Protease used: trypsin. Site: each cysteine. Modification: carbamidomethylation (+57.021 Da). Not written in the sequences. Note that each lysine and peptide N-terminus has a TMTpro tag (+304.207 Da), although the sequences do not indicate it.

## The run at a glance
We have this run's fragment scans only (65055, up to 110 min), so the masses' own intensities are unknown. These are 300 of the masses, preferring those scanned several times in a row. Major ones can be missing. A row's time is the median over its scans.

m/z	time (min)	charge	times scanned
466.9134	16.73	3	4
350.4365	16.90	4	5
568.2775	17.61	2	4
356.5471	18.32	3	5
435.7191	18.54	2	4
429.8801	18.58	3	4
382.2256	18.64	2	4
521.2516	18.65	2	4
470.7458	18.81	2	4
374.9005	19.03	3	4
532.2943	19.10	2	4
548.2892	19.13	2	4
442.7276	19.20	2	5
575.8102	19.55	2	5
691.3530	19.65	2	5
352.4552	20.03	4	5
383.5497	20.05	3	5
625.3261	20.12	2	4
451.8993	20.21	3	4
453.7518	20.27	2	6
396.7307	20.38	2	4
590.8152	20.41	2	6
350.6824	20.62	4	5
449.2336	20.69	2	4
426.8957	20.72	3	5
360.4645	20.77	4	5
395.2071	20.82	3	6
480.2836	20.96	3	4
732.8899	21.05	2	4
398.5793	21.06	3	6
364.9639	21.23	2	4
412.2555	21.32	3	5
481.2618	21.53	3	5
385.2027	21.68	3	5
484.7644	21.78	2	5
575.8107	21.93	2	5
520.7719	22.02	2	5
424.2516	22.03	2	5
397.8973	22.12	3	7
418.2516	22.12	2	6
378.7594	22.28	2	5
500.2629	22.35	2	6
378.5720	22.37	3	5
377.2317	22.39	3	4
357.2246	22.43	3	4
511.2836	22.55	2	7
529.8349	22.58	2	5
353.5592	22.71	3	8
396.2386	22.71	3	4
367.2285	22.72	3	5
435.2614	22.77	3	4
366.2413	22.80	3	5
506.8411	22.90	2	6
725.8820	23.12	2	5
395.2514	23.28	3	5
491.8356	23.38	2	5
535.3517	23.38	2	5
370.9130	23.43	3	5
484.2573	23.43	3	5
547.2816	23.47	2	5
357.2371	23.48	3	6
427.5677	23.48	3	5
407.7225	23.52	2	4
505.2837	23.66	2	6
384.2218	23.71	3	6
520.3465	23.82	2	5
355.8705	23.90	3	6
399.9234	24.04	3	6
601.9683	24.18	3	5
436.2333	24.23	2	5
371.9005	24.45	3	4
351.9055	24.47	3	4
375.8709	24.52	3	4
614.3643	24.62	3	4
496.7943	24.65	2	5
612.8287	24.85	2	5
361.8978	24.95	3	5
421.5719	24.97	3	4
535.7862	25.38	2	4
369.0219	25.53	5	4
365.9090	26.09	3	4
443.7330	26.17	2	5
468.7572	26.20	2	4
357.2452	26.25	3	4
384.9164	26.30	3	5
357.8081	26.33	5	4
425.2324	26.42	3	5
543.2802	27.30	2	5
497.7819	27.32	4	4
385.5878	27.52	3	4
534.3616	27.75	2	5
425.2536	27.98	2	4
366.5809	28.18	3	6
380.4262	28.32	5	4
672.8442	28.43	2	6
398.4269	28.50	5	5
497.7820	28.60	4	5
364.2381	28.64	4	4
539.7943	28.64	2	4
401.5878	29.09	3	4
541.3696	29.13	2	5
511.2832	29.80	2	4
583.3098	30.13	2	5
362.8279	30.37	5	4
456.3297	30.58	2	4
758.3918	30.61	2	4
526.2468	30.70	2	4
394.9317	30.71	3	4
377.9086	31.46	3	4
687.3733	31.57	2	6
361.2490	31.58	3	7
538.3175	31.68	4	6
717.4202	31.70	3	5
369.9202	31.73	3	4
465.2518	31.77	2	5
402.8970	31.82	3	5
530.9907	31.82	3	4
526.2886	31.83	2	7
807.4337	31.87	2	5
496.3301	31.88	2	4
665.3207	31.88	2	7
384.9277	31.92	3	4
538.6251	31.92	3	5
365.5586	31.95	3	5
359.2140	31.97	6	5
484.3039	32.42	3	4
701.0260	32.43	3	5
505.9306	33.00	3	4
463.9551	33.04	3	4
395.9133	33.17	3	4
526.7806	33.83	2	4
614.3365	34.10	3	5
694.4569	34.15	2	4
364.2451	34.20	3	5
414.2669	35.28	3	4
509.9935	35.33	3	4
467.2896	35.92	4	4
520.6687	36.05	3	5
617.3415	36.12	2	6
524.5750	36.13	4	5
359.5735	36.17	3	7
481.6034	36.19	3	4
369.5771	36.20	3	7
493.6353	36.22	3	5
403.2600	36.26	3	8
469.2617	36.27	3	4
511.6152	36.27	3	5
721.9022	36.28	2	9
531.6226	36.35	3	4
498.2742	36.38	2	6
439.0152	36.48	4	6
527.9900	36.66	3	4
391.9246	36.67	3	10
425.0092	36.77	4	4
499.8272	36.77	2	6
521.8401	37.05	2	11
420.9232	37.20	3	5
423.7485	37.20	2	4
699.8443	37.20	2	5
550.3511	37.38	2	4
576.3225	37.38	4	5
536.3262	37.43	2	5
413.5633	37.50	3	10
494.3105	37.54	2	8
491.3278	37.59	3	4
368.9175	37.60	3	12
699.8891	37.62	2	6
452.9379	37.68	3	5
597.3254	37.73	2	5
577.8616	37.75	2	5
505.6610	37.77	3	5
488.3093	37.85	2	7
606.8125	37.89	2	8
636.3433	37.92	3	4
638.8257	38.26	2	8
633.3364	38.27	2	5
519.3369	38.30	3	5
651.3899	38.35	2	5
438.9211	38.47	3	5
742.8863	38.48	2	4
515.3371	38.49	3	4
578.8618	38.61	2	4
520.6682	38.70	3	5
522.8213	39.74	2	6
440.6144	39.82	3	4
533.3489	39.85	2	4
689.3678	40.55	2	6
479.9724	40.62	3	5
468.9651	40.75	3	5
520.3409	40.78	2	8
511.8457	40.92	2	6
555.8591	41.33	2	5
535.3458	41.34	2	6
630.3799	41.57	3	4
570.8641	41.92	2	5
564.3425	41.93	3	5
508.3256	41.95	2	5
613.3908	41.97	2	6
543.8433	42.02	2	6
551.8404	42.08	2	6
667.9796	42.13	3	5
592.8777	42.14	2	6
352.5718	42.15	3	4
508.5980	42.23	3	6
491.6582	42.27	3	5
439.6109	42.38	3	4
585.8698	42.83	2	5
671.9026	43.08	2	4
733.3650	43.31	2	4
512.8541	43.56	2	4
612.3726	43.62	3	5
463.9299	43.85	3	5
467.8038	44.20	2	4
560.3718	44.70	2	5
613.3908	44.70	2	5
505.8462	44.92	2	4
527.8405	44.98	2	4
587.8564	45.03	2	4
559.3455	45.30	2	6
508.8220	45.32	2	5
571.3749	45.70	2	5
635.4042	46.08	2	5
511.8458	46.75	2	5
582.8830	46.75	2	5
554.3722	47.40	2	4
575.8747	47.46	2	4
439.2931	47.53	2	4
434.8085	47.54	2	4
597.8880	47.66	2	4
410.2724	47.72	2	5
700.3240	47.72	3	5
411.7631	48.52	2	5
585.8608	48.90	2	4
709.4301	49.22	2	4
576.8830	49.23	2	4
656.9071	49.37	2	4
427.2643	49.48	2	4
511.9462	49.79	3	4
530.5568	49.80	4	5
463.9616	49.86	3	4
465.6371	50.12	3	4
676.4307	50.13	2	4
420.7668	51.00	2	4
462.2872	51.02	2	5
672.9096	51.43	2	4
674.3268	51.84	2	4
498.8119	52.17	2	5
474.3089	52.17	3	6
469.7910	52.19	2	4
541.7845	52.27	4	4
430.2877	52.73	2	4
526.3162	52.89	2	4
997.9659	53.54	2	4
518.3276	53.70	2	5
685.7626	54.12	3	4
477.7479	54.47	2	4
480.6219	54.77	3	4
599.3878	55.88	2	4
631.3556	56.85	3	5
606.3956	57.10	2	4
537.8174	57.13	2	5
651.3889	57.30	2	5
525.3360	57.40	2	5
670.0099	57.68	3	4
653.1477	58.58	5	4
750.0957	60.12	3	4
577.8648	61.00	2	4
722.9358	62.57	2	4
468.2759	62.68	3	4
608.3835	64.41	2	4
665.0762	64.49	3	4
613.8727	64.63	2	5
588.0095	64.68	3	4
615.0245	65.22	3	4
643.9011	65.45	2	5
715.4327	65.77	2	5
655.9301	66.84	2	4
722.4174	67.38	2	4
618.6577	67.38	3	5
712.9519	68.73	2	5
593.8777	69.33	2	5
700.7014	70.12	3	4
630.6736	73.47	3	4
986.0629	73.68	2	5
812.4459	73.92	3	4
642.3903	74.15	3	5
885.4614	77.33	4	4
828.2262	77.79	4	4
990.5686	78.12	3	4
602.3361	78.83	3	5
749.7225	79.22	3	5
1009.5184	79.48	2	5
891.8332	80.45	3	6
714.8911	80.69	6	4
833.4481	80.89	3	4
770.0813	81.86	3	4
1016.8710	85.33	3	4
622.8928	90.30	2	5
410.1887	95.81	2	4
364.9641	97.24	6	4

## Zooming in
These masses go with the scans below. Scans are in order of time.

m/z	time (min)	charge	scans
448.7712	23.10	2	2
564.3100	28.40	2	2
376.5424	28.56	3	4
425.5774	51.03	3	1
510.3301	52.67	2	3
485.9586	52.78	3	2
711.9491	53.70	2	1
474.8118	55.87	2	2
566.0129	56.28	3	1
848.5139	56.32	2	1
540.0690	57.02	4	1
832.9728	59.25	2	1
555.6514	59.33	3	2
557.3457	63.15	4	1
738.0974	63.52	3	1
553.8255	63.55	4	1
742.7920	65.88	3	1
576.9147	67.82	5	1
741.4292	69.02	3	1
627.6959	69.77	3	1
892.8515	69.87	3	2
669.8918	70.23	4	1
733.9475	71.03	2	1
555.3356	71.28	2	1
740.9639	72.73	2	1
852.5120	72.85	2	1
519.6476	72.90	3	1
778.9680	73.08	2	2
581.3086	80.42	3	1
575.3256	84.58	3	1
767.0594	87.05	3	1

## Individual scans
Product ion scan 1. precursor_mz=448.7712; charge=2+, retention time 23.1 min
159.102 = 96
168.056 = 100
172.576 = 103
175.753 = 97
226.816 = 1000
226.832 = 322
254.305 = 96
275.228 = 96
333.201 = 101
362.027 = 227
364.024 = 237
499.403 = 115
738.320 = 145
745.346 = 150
Potential peptides: none found

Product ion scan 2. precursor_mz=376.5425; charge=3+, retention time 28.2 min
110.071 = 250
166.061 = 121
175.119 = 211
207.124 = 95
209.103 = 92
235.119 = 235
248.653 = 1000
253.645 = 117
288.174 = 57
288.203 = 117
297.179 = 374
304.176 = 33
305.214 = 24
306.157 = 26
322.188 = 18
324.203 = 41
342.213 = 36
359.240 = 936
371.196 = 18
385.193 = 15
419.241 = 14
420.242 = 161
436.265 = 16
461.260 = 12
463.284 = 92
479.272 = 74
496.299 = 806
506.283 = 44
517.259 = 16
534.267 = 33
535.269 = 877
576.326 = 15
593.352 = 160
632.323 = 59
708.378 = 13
Potential peptides:
1) DDPHALR (firm, 99%)
Peak assignments: y1 at 175.12 | y2 at 288.20 | y3 at 359.24 | y4 at 496.30 | y4++ at 248.65 | y5 at 593.35 | y5++ at 297.18 | y6 at 708.38 | b1 at 420.24 | b2 at 535.27 | b3 at 632.32 | b4++ at 385.19 | y3-NH3 at 342.21 | y4-NH3 at 479.27 | y5-NH3 at 576.33 | b2-H2O at 517.26 | int(PH-CO) at 207.12 | int(HA) at 209.10 | int(PH) at 235.12 | int(PHA) at 306.16 | int(HAL) at 322.19 | int(PHAL) at 419.24 | H immonium at 110.07 | intact tag at 305.21

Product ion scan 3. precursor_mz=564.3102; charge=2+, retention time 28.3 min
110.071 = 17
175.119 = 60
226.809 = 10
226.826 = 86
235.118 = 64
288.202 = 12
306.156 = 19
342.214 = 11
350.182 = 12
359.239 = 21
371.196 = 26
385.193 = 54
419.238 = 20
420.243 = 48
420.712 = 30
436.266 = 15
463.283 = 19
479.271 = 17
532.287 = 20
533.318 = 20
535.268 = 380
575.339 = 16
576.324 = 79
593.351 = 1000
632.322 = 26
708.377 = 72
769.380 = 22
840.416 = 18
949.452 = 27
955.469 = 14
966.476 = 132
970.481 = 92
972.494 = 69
The same neutral mass as scan 2, at another charge and at about the same time. Recurring here: that scan's b2, b3, b4++, y1, y2, y3, y5 and y6.
Potential peptides:
1) DDPHALR (firm, 99%)
Peak assignments: y1 at 175.12 | y2 at 288.20 | y3 at 359.24 | y5 at 593.35 | y6 at 708.38 | b1 at 420.24 | b2 at 535.27 | b3 at 632.32 | b4 at 769.38 | b4++ at 385.19 | b5 at 840.42 | b5++ at 420.71 | y3-NH3 at 342.21 | y4-NH3 at 479.27 | y5-NH3 at 576.32 | int(PH) at 235.12 | int(PHA) at 306.16 | int(PHAL) at 419.24 | H immonium at 110.07

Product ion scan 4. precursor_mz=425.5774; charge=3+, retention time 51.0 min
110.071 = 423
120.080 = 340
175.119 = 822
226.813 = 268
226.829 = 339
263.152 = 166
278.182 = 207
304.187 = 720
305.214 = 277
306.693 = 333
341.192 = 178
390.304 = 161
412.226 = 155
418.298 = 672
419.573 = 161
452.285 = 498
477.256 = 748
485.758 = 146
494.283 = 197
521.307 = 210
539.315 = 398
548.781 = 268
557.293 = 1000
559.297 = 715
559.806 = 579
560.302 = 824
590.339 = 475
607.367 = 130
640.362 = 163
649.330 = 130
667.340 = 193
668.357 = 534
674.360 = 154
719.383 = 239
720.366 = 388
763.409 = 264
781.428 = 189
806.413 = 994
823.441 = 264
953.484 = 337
Potential peptides:
1) FSEIYRR (firm, 99%)
Peak assignments: y1 at 175.12 | y3 at 494.28 | y4 at 607.37 | y4++ at 304.19 | y6 at 823.44 | y6++ at 412.23 | b1 at 452.29 | b2 at 539.32 | b3 at 668.36 | y3-NH3 at 477.26 | y4-NH3 at 590.34 | y5-NH3 at 719.38 | y6-NH3 at 806.41 | b2-H2O at 521.31 | a3 at 640.36 | parent-H2O+++ at 419.57 | F immonium at 120.08 | intact tag at 305.21

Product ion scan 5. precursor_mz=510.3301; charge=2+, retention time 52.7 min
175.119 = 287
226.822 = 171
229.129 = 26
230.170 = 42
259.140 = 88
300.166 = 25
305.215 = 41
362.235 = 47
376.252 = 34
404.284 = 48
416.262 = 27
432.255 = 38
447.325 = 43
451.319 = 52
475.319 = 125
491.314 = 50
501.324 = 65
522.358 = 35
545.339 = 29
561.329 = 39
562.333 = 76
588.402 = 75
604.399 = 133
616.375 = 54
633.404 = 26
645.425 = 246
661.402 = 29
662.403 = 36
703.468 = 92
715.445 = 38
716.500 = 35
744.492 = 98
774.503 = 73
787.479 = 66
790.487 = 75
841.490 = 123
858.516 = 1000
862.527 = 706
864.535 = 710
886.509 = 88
Potential peptides:
1) VSLVAAR (good, 85%)
Peak assignments: y1 at 175.12 | y4 at 416.26 | y6 at 616.38 | b1 at 404.28 | b2 at 491.31 | b3 at 604.40 | b4 at 703.47 | b5 at 774.50 | y2-NH3 at 229.13 | y3-NH3 at 300.17 | parent-H2O++ at 501.32 | intact tag at 305.22

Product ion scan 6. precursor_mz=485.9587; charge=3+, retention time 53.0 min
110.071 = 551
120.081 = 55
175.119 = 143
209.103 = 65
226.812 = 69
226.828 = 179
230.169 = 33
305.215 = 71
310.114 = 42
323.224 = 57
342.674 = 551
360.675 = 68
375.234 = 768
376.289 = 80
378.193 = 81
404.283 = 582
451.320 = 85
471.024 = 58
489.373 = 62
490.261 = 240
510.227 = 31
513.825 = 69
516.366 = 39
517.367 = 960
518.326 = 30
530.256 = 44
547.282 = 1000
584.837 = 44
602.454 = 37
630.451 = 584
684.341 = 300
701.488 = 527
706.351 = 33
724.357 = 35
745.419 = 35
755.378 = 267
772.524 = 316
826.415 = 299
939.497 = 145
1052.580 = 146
Potential peptides:
1) VIIAAHGN[+0.9840]SLR (firm, 99%)
Peak assignments: y1 at 175.12 | y3 at 375.23 | y4 at 490.26 | y5 at 547.28 | y6 at 684.34 | y6++ at 342.67 | y7 at 755.38 | y7++ at 378.19 | y8 at 826.42 | y9 at 939.50 | y10 at 1052.58 | b1 at 404.28 | b2 at 517.37 | b3 at 630.45 | b4 at 701.49 | b5 at 772.52 | b9++ at 584.84 | y5-NH3 at 530.26 | a1 at 376.29 | a2 at 489.37 | a3 at 602.45 | int(AH) at 209.10 | int(HGN[+0.9840]) at 310.11 | H immonium at 110.07 | intact tag at 305.22

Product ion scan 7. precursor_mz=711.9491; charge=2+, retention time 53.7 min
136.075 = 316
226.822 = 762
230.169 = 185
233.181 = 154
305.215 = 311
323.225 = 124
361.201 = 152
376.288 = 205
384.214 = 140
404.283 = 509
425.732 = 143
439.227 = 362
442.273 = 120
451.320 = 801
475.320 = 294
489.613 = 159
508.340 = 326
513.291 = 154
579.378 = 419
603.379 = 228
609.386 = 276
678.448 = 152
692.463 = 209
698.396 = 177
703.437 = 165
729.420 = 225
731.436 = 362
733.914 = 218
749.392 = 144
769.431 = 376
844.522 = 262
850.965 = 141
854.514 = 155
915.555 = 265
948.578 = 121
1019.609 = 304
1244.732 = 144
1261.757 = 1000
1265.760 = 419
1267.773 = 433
Potential peptides:
1) VAQQLAGK (firm, 99%)
Peak assignments: y1 at 451.32 | y2 at 508.34 | y3 at 579.38 | y4 at 692.46 | y6 at 948.58 | y7 at 1019.61 | b1 at 404.28 | b2 at 475.32 | b3 at 603.38 | b4 at 731.44 | b5 at 844.52 | b6 at 915.56 | a1 at 376.29 | parent-NH3++ at 703.44 | intact tag at 305.22

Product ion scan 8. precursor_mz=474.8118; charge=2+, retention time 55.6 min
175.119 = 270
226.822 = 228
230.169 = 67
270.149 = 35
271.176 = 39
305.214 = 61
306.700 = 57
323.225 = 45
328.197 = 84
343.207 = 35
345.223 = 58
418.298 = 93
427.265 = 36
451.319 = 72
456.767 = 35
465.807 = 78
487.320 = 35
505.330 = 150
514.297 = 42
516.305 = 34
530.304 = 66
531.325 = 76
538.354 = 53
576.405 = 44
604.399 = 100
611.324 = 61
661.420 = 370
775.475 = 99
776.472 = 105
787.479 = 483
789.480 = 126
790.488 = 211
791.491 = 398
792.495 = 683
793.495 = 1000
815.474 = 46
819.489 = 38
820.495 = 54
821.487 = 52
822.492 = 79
Potential peptides: not identified

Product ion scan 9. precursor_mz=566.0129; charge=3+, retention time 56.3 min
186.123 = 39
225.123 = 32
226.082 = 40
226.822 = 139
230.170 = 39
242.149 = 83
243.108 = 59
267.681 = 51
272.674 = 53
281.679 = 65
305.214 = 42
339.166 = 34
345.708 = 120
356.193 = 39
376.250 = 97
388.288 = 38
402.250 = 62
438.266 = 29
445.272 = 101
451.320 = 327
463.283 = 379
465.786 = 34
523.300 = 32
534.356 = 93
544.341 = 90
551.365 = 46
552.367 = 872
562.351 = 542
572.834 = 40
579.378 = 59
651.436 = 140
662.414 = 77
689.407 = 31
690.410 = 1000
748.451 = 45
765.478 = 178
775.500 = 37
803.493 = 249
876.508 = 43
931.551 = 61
Potential peptides:
1) ASVQLQNVTK (firm, 99%)
Peak assignments: y1 at 451.32 | y2 at 552.37 | y3 at 651.44 | y4 at 765.48 | b1 at 376.25 | b2 at 463.28 | b3 at 562.35 | b4 at 690.41 | b5 at 803.49 | b6 at 931.55 | y2-H2O++ at 267.68 | y4-NH3 at 748.45 | y5-NH3 at 876.51 | y5-H2O++ at 438.27 | b2-H2O at 445.27 | b3-H2O at 544.34 | a3 at 534.36 | a4 at 662.41 | a5 at 775.50 | int(QL) at 242.15 | int(QN) at 243.11 | int(LQN) at 356.19 | intact tag at 305.21

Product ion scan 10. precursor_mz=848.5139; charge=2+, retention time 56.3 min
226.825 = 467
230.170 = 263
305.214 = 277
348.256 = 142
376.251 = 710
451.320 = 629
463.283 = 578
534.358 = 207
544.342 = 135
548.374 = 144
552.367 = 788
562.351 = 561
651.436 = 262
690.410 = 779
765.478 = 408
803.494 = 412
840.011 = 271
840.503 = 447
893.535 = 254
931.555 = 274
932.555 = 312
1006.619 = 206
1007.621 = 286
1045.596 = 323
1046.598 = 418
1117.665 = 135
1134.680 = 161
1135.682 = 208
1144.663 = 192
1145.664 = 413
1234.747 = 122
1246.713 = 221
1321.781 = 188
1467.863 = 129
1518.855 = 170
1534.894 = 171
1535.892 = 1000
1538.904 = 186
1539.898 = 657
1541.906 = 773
Same neutral mass as scan 9, in a different charge state and at about the same time. Shared peaks include scan 9's b3, b4, b5, b6, y1, y2, y3 and y4.
Potential peptides:
1) ASVQLQNVTK (firm, 99%)
Peak assignments: y1 at 451.32 | y2 at 552.37 | y3 at 651.44 | y4 at 765.48 | y5 at 893.54 | y6 at 1006.62 | y7 at 1134.68 | b1 at 376.25 | b2 at 463.28 | b3 at 562.35 | b4 at 690.41 | b5 at 803.49 | b6 at 931.56 | b7 at 1045.60 | b8 at 1144.66 | b3-H2O at 544.34 | a1 at 348.26 | a3 at 534.36 | intact tag at 305.21 | b6 iso1 at 932.56 | b7 iso1 at 1046.60 | y7 iso1 at 1135.68

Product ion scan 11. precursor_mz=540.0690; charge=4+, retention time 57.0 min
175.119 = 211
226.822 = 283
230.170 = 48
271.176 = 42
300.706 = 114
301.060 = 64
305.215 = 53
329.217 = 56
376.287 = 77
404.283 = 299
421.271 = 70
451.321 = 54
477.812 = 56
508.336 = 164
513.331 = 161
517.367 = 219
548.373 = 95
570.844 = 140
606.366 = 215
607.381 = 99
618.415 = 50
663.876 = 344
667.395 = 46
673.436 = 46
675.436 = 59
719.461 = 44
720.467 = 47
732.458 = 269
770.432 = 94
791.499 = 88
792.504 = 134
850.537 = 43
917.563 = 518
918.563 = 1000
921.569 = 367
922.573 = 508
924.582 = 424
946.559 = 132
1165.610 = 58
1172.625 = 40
Potential peptides:
1) VLTGGVDAN[+0.9840]ALHRPK (firm, 99%)
Peak assignments: y1 at 451.32 | y2 at 548.37 | y4++ at 421.27 | y5++ at 477.81 | y6++ at 513.33 | y7++ at 570.84 | y8++ at 606.37 | y9++ at 663.88 | y12++ at 770.43 | b1 at 404.28 | b2 at 517.37 | b3 at 618.42 | b4 at 675.44 | b5 at 732.46 | b7 at 946.56 | a1 at 376.29 | a7 at 918.56 | intact tag at 305.22

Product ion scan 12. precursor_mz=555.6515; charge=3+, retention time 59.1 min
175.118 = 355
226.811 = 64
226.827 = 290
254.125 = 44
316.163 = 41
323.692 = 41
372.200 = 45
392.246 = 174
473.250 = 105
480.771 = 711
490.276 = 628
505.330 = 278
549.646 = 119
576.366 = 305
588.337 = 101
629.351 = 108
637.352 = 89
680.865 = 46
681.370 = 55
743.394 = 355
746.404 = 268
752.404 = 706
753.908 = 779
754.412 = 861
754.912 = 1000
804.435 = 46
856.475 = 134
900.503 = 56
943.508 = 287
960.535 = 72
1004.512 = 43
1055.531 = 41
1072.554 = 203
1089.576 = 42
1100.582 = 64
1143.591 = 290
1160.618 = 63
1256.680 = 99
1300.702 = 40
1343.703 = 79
Potential peptides:
1) SIAESLNRPFAR (firm, 99%)
Peak assignments: y1 at 175.12 | y4 at 490.28 | y5++ at 323.69 | y8 at 960.54 | y8++ at 480.77 | y9 at 1089.58 | y10 at 1160.62 | y11++ at 637.35 | b1 at 392.25 | b2 at 505.33 | b3 at 576.37 | b8++ at 588.34 | y4-NH3 at 473.25 | y5-NH3 at 629.35 | y6-NH3 at 743.39 | y6-NH3++ at 372.20 | y7-NH3 at 856.48 | y8-NH3 at 943.51 | y9-NH3 at 1072.55 | y10-NH3 at 1143.59 | y11-NH3 at 1256.68 | parent-H2O+++ at 549.65 | int(PFA) at 316.16

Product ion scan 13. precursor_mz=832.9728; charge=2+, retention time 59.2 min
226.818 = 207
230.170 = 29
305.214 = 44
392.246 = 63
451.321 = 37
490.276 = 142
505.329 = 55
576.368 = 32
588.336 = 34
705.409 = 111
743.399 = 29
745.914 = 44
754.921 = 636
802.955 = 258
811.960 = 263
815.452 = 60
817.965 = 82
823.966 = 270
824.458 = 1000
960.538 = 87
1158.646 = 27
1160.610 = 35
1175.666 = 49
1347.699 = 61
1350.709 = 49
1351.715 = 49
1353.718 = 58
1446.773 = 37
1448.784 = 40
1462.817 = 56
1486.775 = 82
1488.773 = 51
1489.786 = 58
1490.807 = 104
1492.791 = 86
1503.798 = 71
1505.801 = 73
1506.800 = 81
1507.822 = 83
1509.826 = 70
The same neutral mass as scan 12, at another charge and at about the same time. The peaks in common include scan 12's b1, b2, b3, b8++, y4, y8 and y10.
Potential peptides:
1) SIAESLNRPFAR (firm, 99%)
Peak assignments: y4 at 490.28 | y8 at 960.54 | y10 at 1160.61 | b1 at 392.25 | b2 at 505.33 | b3 at 576.37 | b4 at 705.41 | b8 at 1175.67 | b8++ at 588.34 | b11 at 1490.81 | b11++ at 745.91 | y6-NH3 at 743.40 | b8-NH3 at 1158.65 | parent-H2O++ at 823.97 | parent-NH3++ at 824.46 | intact tag at 305.21

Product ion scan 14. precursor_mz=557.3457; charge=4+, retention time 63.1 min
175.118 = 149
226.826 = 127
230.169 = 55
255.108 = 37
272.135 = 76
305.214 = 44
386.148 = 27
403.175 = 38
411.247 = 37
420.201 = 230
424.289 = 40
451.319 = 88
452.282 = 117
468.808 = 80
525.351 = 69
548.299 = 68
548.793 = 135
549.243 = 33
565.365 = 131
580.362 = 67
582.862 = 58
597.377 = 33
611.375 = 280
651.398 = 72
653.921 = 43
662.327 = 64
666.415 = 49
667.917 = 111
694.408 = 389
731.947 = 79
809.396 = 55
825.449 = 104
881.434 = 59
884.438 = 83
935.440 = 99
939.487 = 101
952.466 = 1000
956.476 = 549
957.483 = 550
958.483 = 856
Potential peptides:
1) KGAALN[+0.9840]GIQIAEK (firm, 99%)
Peak assignments: y1 at 451.32 | y2 at 580.36 | y3 at 651.40 | b4++ at 468.81 | b5++ at 525.35 | b6++ at 582.86 | b7++ at 611.38 | b8++ at 667.92 | b9++ at 731.95 | b3-H2O++ at 424.29 | intact tag at 305.21

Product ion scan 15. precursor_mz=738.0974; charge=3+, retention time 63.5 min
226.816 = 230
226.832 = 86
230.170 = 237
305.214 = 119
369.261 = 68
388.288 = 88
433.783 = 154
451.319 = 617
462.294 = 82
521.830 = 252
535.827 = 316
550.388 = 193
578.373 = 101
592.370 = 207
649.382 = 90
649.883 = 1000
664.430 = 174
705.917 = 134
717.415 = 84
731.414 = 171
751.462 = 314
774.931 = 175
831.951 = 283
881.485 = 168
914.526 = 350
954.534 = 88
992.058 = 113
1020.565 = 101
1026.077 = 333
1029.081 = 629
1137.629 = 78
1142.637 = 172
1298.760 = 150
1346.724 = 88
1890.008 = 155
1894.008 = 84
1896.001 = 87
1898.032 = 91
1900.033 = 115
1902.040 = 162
Potential peptides:
1) KEGFIDYSNVK (firm, 99%)
Peak assignments: y1 at 451.32 | y2 at 550.39 | y3 at 664.43 | y4 at 751.46 | y5 at 914.53 | y7 at 1142.64 | y9 at 1346.72 | b1++ at 369.26 | b2++ at 433.78 | b3++ at 462.29 | b4++ at 535.83 | b5++ at 592.37 | b6 at 1298.76 | b6++ at 649.88 | b7++ at 731.41 | b8++ at 774.93 | b9++ at 831.95 | b10++ at 881.49 | intact tag at 305.21

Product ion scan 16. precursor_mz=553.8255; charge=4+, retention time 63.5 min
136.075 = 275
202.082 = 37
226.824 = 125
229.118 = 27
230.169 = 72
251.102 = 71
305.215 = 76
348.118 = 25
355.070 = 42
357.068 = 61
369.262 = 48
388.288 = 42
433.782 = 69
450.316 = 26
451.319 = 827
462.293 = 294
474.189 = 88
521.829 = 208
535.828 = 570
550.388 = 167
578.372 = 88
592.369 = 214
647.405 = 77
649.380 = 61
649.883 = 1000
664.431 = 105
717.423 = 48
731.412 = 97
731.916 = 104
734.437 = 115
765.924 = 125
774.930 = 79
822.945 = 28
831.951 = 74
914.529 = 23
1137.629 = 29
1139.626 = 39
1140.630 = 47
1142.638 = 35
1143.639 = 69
Same neutral mass as scan 15, in a different charge state and at about the same time. Recurring here: that scan's b7++, b8++, b9++, y1, y2, y3, y5 and y7.
Potential peptides:
1) KEGFIDYSNVK (firm, 99%)
Peak assignments: y1 at 451.32 | y2 at 550.39 | y3 at 664.43 | y5 at 914.53 | y7 at 1142.64 | b1++ at 369.26 | b2++ at 433.78 | b3++ at 462.29 | b4++ at 535.83 | b5++ at 592.37 | b6++ at 649.88 | b7++ at 731.41 | b8++ at 774.93 | b9++ at 831.95 | y3-NH3 at 647.41 | y4-NH3 at 734.44 | b8-H2O++ at 765.92 | b9-H2O++ at 822.95 | int(SN) at 202.08 | int(ID) at 229.12 | int(YS) at 251.10 | Y immonium at 136.08 | intact tag at 305.22 | b7++ iso1 at 731.92

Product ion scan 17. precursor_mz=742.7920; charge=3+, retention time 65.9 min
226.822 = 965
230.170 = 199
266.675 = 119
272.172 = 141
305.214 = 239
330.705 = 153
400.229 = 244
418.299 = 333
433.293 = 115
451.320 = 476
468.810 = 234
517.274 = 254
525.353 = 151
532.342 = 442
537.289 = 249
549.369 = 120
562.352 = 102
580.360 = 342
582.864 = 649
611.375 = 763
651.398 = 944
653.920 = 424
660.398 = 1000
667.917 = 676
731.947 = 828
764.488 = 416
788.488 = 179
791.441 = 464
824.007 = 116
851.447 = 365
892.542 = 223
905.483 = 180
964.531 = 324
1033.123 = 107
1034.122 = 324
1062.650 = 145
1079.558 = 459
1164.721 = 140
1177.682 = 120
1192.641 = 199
Same neutral mass as scan 14, at another charge, but 3 min later. Recurring here: scan 14's b5++, b6++, b7++, b8++, b9++, y1, y2 and y3.
Potential peptides:
1) KGAALN[+0.9840]GIQIAEK (firm, 99%)
Peak assignments: y1 at 451.32 | y2 at 580.36 | y3 at 651.40 | y4 at 764.49 | y5 at 892.54 | y7 at 1062.65 | y8 at 1177.68 | b3++ at 433.29 | b4++ at 468.81 | b5++ at 525.35 | b6 at 1164.72 | b6++ at 582.86 | b7++ at 611.38 | b8++ at 667.92 | b9++ at 731.95 | b10++ at 788.49 | b11++ at 824.01 | y2-H2O at 562.35 | intact tag at 305.21

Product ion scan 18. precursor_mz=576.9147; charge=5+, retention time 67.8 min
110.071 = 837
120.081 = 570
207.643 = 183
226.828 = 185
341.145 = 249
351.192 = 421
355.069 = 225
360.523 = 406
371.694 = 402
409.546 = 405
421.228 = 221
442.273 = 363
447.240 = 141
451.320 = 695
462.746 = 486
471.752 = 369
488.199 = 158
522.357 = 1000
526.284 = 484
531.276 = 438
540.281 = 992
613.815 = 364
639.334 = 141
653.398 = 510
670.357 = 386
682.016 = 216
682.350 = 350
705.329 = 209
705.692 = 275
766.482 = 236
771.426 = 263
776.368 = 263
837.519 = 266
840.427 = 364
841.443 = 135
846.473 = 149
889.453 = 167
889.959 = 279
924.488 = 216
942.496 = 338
Potential peptides:
1) HQGDVTHFLPENVHQALMAK (firm, 99%)
Peak assignments: y1 at 451.32 | y2 at 522.36 | y3 at 653.40 | y4 at 766.48 | y5 at 837.52 | y11++ at 771.43 | b1 at 442.27 | b4++ at 371.69 | b5 at 841.44 | b5++ at 421.23 | b6 at 942.50 | b6++ at 471.75 | b7++ at 540.28 | b7+++ at 360.52 | b8++ at 613.82 | b8+++ at 409.55 | b9++ at 670.36 | b9+++ at 447.24 | b12++ at 840.43 | b13++ at 889.96 | b14+++ at 639.33 | b15+++ at 682.02 | b16+++ at 705.69 | b6-H2O at 924.49 | b6-H2O++ at 462.75 | b7-H2O++ at 531.28 | int(PEN) at 341.15 | int(PENVHQ) at 705.33 | H immonium at 110.07 | F immonium at 120.08 | b15+++ iso1 at 682.35

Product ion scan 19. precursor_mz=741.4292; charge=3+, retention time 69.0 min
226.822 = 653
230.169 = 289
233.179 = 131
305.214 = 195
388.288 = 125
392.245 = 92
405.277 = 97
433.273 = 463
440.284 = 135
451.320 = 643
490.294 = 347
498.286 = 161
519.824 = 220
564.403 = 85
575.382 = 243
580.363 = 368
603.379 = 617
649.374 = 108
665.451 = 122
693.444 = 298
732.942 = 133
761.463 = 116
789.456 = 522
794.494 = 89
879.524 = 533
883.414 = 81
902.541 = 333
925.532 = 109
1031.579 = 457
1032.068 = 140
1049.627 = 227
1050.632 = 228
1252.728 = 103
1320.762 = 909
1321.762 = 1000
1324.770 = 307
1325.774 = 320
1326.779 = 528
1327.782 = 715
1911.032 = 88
Potential peptides:
1) SVKDQMMETLK (good, 90%)
Peak assignments: y1 at 451.32 | y2 at 564.40 | y3 at 665.45 | y4 at 794.49 | y5 at 925.53 | b1 at 392.25 | b4++ at 519.82 | b6++ at 649.37 | intact tag at 305.21
Probable co-eluting peptide: QGIWIEK, charge 2, m/z 741.45; its peaks: b2 at 490.29 | y2 at 580.36 | b3 at 603.38 | y3 at 693.44 | b4 at 789.46 | y4 at 879.52 | b5 at 902.54 | b6 at 1031.58 | y6 at 1049.63

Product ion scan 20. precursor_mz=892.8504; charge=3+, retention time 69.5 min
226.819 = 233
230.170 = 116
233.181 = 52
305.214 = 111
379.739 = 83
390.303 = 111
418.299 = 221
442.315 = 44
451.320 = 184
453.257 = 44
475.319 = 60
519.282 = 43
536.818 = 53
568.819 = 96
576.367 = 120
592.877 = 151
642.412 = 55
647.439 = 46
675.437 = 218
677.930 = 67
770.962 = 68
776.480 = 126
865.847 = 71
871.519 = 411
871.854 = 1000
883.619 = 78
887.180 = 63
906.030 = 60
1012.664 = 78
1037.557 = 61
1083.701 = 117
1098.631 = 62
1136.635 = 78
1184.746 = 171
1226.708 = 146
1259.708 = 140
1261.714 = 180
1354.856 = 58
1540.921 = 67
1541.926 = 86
Potential peptides:
1) IGTVTM[+15.9949]NVGEAVTAEKK (firm, 99%)
Peak assignments: y1 at 451.32 | y2 at 883.62 | y2++ at 442.32 | y3 at 1012.66 | y4 at 1083.70 | y5 at 1184.75 | y5++ at 592.88 | y6++ at 642.41 | y7 at 1354.86 | y7++ at 677.93 | y9 at 1540.92 | y9++ at 770.96 | b1 at 418.30 | b2 at 475.32 | b3 at 576.37 | b4 at 675.44 | b5 at 776.48 | b7 at 1037.56 | b8 at 1136.64 | a1 at 390.30 | a4 at 647.44 | parent-CH4SO+++ at 871.52 | parent-NH3+++ at 887.18 | intact tag at 305.21 | parent-CH4SO+++ iso1 at 871.85 | y9 iso1 at 1541.93

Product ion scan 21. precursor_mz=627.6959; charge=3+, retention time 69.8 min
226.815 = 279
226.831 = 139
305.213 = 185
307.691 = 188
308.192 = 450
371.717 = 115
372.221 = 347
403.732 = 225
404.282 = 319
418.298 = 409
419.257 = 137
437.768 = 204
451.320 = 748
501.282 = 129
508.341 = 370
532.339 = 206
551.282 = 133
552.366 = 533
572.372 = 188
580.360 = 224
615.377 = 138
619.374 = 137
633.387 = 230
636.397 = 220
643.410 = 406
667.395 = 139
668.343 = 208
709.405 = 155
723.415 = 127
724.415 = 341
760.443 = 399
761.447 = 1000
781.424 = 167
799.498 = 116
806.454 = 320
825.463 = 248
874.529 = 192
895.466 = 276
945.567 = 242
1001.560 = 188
Potential peptides:
1) LPQVSDGMIQGK (firm, 99%)
Peak assignments: y1 at 451.32 | y2 at 508.34 | y3 at 636.40 | b1 at 418.30 | b3 at 643.41 | b7 at 1001.56 | y3-NH3 at 619.37 | intact tag at 305.21

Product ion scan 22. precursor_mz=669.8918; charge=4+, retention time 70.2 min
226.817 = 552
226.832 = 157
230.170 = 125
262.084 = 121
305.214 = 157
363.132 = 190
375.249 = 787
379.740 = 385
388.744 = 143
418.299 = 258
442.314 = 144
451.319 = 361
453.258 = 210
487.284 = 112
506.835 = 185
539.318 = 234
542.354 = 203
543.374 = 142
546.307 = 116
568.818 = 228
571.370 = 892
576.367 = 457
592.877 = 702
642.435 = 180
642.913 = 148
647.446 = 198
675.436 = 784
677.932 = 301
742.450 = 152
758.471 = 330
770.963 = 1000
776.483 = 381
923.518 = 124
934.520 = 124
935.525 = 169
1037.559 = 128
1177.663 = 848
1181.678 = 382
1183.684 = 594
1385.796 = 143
The same neutral mass as scan 20, at another charge. Recurring here: scan 20's b4, b5, b7, y1, y2++, y5++, y7++ and y9++.
Potential peptides:
1) IGTVTM[+15.9949]NVGEAVTAEKK (firm, 99%)
Peak assignments: y1 at 451.32 | y2++ at 442.31 | y3++ at 506.84 | y4++ at 542.35 | y5++ at 592.88 | y7++ at 677.93 | y8++ at 742.45 | y9++ at 770.96 | b1 at 418.30 | b3 at 576.37 | b4 at 675.44 | b5 at 776.48 | b6 at 923.52 | b7 at 1037.56 | b5-H2O at 758.47 | int(M[+15.9949]N) at 262.08 | int(TM[+15.9949]N) at 363.13 | intact tag at 305.21

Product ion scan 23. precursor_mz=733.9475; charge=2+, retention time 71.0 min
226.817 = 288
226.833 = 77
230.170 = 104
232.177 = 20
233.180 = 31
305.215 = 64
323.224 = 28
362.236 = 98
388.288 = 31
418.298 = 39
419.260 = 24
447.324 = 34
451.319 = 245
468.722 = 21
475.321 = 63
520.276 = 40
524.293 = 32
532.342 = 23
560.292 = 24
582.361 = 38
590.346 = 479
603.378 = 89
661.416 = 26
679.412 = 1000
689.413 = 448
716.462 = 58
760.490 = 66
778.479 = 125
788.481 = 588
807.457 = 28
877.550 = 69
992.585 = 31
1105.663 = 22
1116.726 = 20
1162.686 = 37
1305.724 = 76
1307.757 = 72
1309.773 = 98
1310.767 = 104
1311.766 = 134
Potential peptides:
1) GLDVVPMK (firm, 99%)
Peak assignments: y1 at 451.32 | y2 at 582.36 | y3 at 679.41 | y4 at 778.48 | y5 at 877.55 | y6 at 992.59 | y7 at 1105.66 | b1 at 362.24 | b2 at 475.32 | b3 at 590.35 | b4 at 689.41 | b5 at 788.48 | a2 at 447.32 | a4 at 661.42 | a5 at 760.49 | intact tag at 305.22

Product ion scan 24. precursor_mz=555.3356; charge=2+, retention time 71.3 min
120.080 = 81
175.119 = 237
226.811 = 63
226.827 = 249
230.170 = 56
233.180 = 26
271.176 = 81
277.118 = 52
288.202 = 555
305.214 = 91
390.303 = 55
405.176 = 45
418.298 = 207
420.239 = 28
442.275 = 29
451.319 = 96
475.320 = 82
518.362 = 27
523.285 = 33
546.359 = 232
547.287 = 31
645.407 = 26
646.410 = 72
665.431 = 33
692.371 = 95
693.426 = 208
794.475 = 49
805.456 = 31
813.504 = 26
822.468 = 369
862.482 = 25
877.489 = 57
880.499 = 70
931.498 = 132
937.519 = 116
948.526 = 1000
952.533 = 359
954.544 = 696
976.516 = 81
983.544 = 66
Potential peptides:
1) LGAFEIR (firm, 99%)
Peak assignments: y1 at 175.12 | y2 at 288.20 | y6 at 692.37 | b1 at 418.30 | b2 at 475.32 | b3 at 546.36 | b4 at 693.43 | b5 at 822.47 | y2-NH3 at 271.18 | y4-NH3 at 547.29 | a1 at 390.30 | a3 at 518.36 | a4 at 665.43 | a5 at 794.48 | int(GAFE) at 405.18 | F immonium at 120.08 | intact tag at 305.21

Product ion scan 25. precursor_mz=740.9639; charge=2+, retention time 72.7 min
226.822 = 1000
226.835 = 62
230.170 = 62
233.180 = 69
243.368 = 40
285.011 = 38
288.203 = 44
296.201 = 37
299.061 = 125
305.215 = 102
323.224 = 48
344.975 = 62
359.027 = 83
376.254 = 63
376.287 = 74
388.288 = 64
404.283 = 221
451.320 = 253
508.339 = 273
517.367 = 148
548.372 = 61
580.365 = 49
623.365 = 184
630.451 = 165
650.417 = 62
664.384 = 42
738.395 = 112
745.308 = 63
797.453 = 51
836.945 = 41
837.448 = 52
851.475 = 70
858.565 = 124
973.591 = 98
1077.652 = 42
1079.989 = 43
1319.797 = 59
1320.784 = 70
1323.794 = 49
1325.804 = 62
Potential peptides:
1) VLLIDN[+0.9840]GK (firm, 99%)
Peak assignments: y1 at 451.32 | y2 at 508.34 | y3 at 623.37 | y4 at 738.40 | y5 at 851.48 | y7 at 1077.65 | b1 at 404.28 | b2 at 517.37 | b3 at 630.45 | b5 at 858.57 | b6 at 973.59 | a1 at 376.29 | intact tag at 305.22

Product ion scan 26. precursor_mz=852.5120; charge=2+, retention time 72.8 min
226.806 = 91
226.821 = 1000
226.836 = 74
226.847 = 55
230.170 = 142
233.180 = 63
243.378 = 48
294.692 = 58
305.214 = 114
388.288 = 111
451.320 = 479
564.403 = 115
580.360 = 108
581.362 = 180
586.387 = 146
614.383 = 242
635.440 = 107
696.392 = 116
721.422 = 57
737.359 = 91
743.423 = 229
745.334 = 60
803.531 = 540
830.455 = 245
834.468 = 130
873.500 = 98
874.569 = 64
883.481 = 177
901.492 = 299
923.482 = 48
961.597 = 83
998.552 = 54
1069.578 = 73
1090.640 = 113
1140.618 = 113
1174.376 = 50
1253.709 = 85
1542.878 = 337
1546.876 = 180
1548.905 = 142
Potential peptides:
1) D[-18.0106]LVESAPAALK (good, 85%)
Peak assignments: y1 at 451.32 | y2 at 564.40 | y3 at 635.44 | y5 at 803.53 | y6 at 874.57 | y7 at 961.60 | y8 at 1090.64 | b3 at 614.38 | b4 at 743.42 | b5 at 830.46 | b6 at 901.49 | b7 at 998.55 | b8 at 1069.58 | b9 at 1140.62 | b10 at 1253.71 | b6-H2O at 883.48 | a3 at 586.39 | a6 at 873.50 | intact tag at 305.21

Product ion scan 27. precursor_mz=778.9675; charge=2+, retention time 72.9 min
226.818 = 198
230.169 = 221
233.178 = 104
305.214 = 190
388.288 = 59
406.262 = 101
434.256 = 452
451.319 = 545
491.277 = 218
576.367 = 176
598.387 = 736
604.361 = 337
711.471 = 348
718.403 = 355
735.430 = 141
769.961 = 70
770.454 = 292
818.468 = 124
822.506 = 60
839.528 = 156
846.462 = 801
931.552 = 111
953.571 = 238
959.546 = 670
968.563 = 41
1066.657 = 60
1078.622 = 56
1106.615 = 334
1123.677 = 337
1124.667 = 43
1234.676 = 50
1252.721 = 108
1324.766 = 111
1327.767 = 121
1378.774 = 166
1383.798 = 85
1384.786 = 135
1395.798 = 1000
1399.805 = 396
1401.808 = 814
Potential peptides:
1) EGLNQIFK (tentative, 50%)
2) EGLNQLFK (tentative, 50%)
I/L variants: identical fragment masses.
Peak assignments, assuming the first: y1 at 451.32 | y2 at 598.39 | y3 at 711.47 | y4 at 839.53 | y5 at 953.57 | y6 at 1066.66 | y7 at 1123.68 | b1 at 434.26 | b2 at 491.28 | b3 at 604.36 | b4 at 718.40 | b5 at 846.46 | b6 at 959.55 | b7 at 1106.62 | y4-NH3 at 822.51 | a1 at 406.26 | a3 at 576.37 | a5 at 818.47 | a6 at 931.55 | a7 at 1078.62 | parent-H2O++ at 769.96 | parent-NH3++ at 770.45 | intact tag at 305.21

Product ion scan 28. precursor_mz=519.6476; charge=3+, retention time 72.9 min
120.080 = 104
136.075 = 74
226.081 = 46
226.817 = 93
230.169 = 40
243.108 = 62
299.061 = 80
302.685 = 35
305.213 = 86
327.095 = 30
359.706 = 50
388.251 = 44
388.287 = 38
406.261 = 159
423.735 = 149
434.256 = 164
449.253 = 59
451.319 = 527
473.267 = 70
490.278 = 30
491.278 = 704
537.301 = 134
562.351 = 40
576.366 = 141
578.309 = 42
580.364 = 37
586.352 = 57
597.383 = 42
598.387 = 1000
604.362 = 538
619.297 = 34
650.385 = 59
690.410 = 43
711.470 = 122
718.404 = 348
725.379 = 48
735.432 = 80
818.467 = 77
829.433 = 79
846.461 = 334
Potential peptides:
1) EGLNQIFK (tentative, 50%)
2) EGLNQLFK (tentative, 50%)
I/L variants: identical fragment masses.
Peak assignments, assuming the first: y1 at 451.32 | y2 at 598.39 | y3 at 711.47 | b1 at 434.26 | b2 at 491.28 | b3 at 604.36 | b4 at 718.40 | b5 at 846.46 | b2-H2O at 473.27 | b3-H2O at 586.35 | b5-NH3 at 829.43 | a1 at 406.26 | a3 at 576.37 | a4 at 690.41 | a5 at 818.47 | int(NQ) at 243.11 | F immonium at 120.08 | intact tag at 305.21

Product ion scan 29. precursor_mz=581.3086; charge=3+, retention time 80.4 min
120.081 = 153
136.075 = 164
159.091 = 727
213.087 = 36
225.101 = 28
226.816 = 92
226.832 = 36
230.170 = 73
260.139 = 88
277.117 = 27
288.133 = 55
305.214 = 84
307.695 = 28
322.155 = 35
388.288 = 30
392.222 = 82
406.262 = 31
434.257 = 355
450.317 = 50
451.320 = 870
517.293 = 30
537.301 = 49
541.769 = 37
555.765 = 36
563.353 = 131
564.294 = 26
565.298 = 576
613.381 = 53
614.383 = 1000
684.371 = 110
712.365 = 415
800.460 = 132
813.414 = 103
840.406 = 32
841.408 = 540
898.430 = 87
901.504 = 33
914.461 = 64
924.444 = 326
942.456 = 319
Potential peptides:
1) EMFETWYK (firm, 99%)
Peak assignments: y1 at 451.32 | y2 at 614.38 | y2++ at 307.70 | y3 at 800.46 | y4 at 901.50 | b1 at 434.26 | b2 at 565.30 | b3 at 712.37 | b4 at 841.41 | b5 at 942.46 | y3-NH3++ at 392.22 | b5-H2O at 924.44 | a1 at 406.26 | a2 at 537.30 | a3 at 684.37 | a4 at 813.41 | a5 at 914.46 | int(TW-CO) at 260.14 | int(FE) at 277.12 | int(TW) at 288.13 | F immonium at 120.08 | Y immonium at 136.08 | W immonium at 159.09 | intact tag at 305.21

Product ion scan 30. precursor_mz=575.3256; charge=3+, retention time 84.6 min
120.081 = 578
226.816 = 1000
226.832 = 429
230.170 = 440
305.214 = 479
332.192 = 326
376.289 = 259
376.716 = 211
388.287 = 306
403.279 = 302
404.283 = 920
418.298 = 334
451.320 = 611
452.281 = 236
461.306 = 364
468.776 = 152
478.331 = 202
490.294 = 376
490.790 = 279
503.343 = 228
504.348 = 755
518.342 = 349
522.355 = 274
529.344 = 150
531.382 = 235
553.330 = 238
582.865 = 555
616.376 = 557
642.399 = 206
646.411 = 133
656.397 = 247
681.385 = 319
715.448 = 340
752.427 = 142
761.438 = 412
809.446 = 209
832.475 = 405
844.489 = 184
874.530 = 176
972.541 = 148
Potential peptides:
1) FTQAGAEVSALLGR (firm, 99%)
Peak assignments: y5 at 529.34 | y6 at 616.38 | y7 at 715.45 | y8 at 844.49 | y10 at 972.54 | b1 at 452.28 | b2 at 553.33 | b3 at 681.39 | b4 at 752.43 | b5 at 809.45 | F immonium at 120.08 | intact tag at 305.21

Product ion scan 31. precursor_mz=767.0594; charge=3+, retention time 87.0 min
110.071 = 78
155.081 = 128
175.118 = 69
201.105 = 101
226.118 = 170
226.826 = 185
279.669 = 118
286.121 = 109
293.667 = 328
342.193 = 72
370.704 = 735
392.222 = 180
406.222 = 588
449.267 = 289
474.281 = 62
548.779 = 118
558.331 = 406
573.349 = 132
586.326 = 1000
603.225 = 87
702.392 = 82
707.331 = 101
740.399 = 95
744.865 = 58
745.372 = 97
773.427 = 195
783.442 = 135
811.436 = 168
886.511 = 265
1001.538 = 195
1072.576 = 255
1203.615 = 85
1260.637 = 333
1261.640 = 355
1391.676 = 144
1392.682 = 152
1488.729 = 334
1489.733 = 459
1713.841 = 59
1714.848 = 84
Potential peptides:
1) SGHPGAPMGMADIAEVLWR (firm, 99%)
Peak assignments: y1 at 175.12 | y3 at 474.28 | y4 at 573.35 | y5 at 702.39 | y6 at 773.43 | y7 at 886.51 | y8 at 1001.54 | y9 at 1072.58 | y10 at 1203.62 | y11 at 1260.64 | y12 at 1391.68 | y13 at 1488.73 | y13++ at 744.87 | y16 at 1713.84 | b2 at 449.27 | b3 at 586.33 | b3++ at 293.67 | b4++ at 342.19 | b5 at 740.40 | b5++ at 370.70 | b6 at 811.44 | b6++ at 406.22 | b9++ at 548.78 | b12++ at 707.33 | a3 at 558.33 | a6 at 783.44 | int(PG) at 155.08 | int(PGA) at 226.12 | int(PMG) at 286.12 | int(PMGMAD) at 603.23 | H immonium at 110.07 | y13++ iso1 at 745.37 | y11 iso1 at 1261.64 | y12 iso1 at 1392.68 | y13 iso1 at 1489.73 | y16 iso1 at 1714.85

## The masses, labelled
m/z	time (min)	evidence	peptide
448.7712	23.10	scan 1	unknown
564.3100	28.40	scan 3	DDPHALR
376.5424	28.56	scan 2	DDPHALR
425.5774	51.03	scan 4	FSEIYRR
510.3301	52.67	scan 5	VSLVAAR
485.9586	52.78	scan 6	VIIAAHGN[+0.9840]SLR
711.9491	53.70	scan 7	VAQQLAGK
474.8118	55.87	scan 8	unknown
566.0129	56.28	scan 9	ASVQLQNVTK
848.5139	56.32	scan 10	ASVQLQNVTK
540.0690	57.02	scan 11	VLTGGVDAN[+0.9840]ALHRPK
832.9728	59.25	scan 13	SIAESLNRPFAR
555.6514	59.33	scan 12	SIAESLNRPFAR
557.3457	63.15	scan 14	KGAALN[+0.9840]GIQIAEK
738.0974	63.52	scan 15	KEGFIDYSNVK
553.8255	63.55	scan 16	KEGFIDYSNVK
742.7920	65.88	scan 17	KGAALN[+0.9840]GIQIAEK
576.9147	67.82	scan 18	HQGDVTHFLPENVHQALMAK
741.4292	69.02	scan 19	SVKDQMMETLK
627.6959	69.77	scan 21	LPQVSDGMIQGK
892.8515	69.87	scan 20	IGTVTM[+15.9949]NVGEAVTAEKK
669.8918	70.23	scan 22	IGTVTM[+15.9949]NVGEAVTAEKK
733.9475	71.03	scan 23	GLDVVPMK
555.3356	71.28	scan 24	LGAFEIR
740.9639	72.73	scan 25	VLLIDN[+0.9840]GK
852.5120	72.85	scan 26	D[-18.0106]LVESAPAALK
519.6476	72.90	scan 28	EGLNQIFK (I or L uncertain)
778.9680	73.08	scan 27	EGLNQIFK (I or L uncertain)
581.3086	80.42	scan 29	EMFETWYK
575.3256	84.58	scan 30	FTQAGAEVSALLGR
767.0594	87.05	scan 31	SGHPGAPMGMADIAEVLWR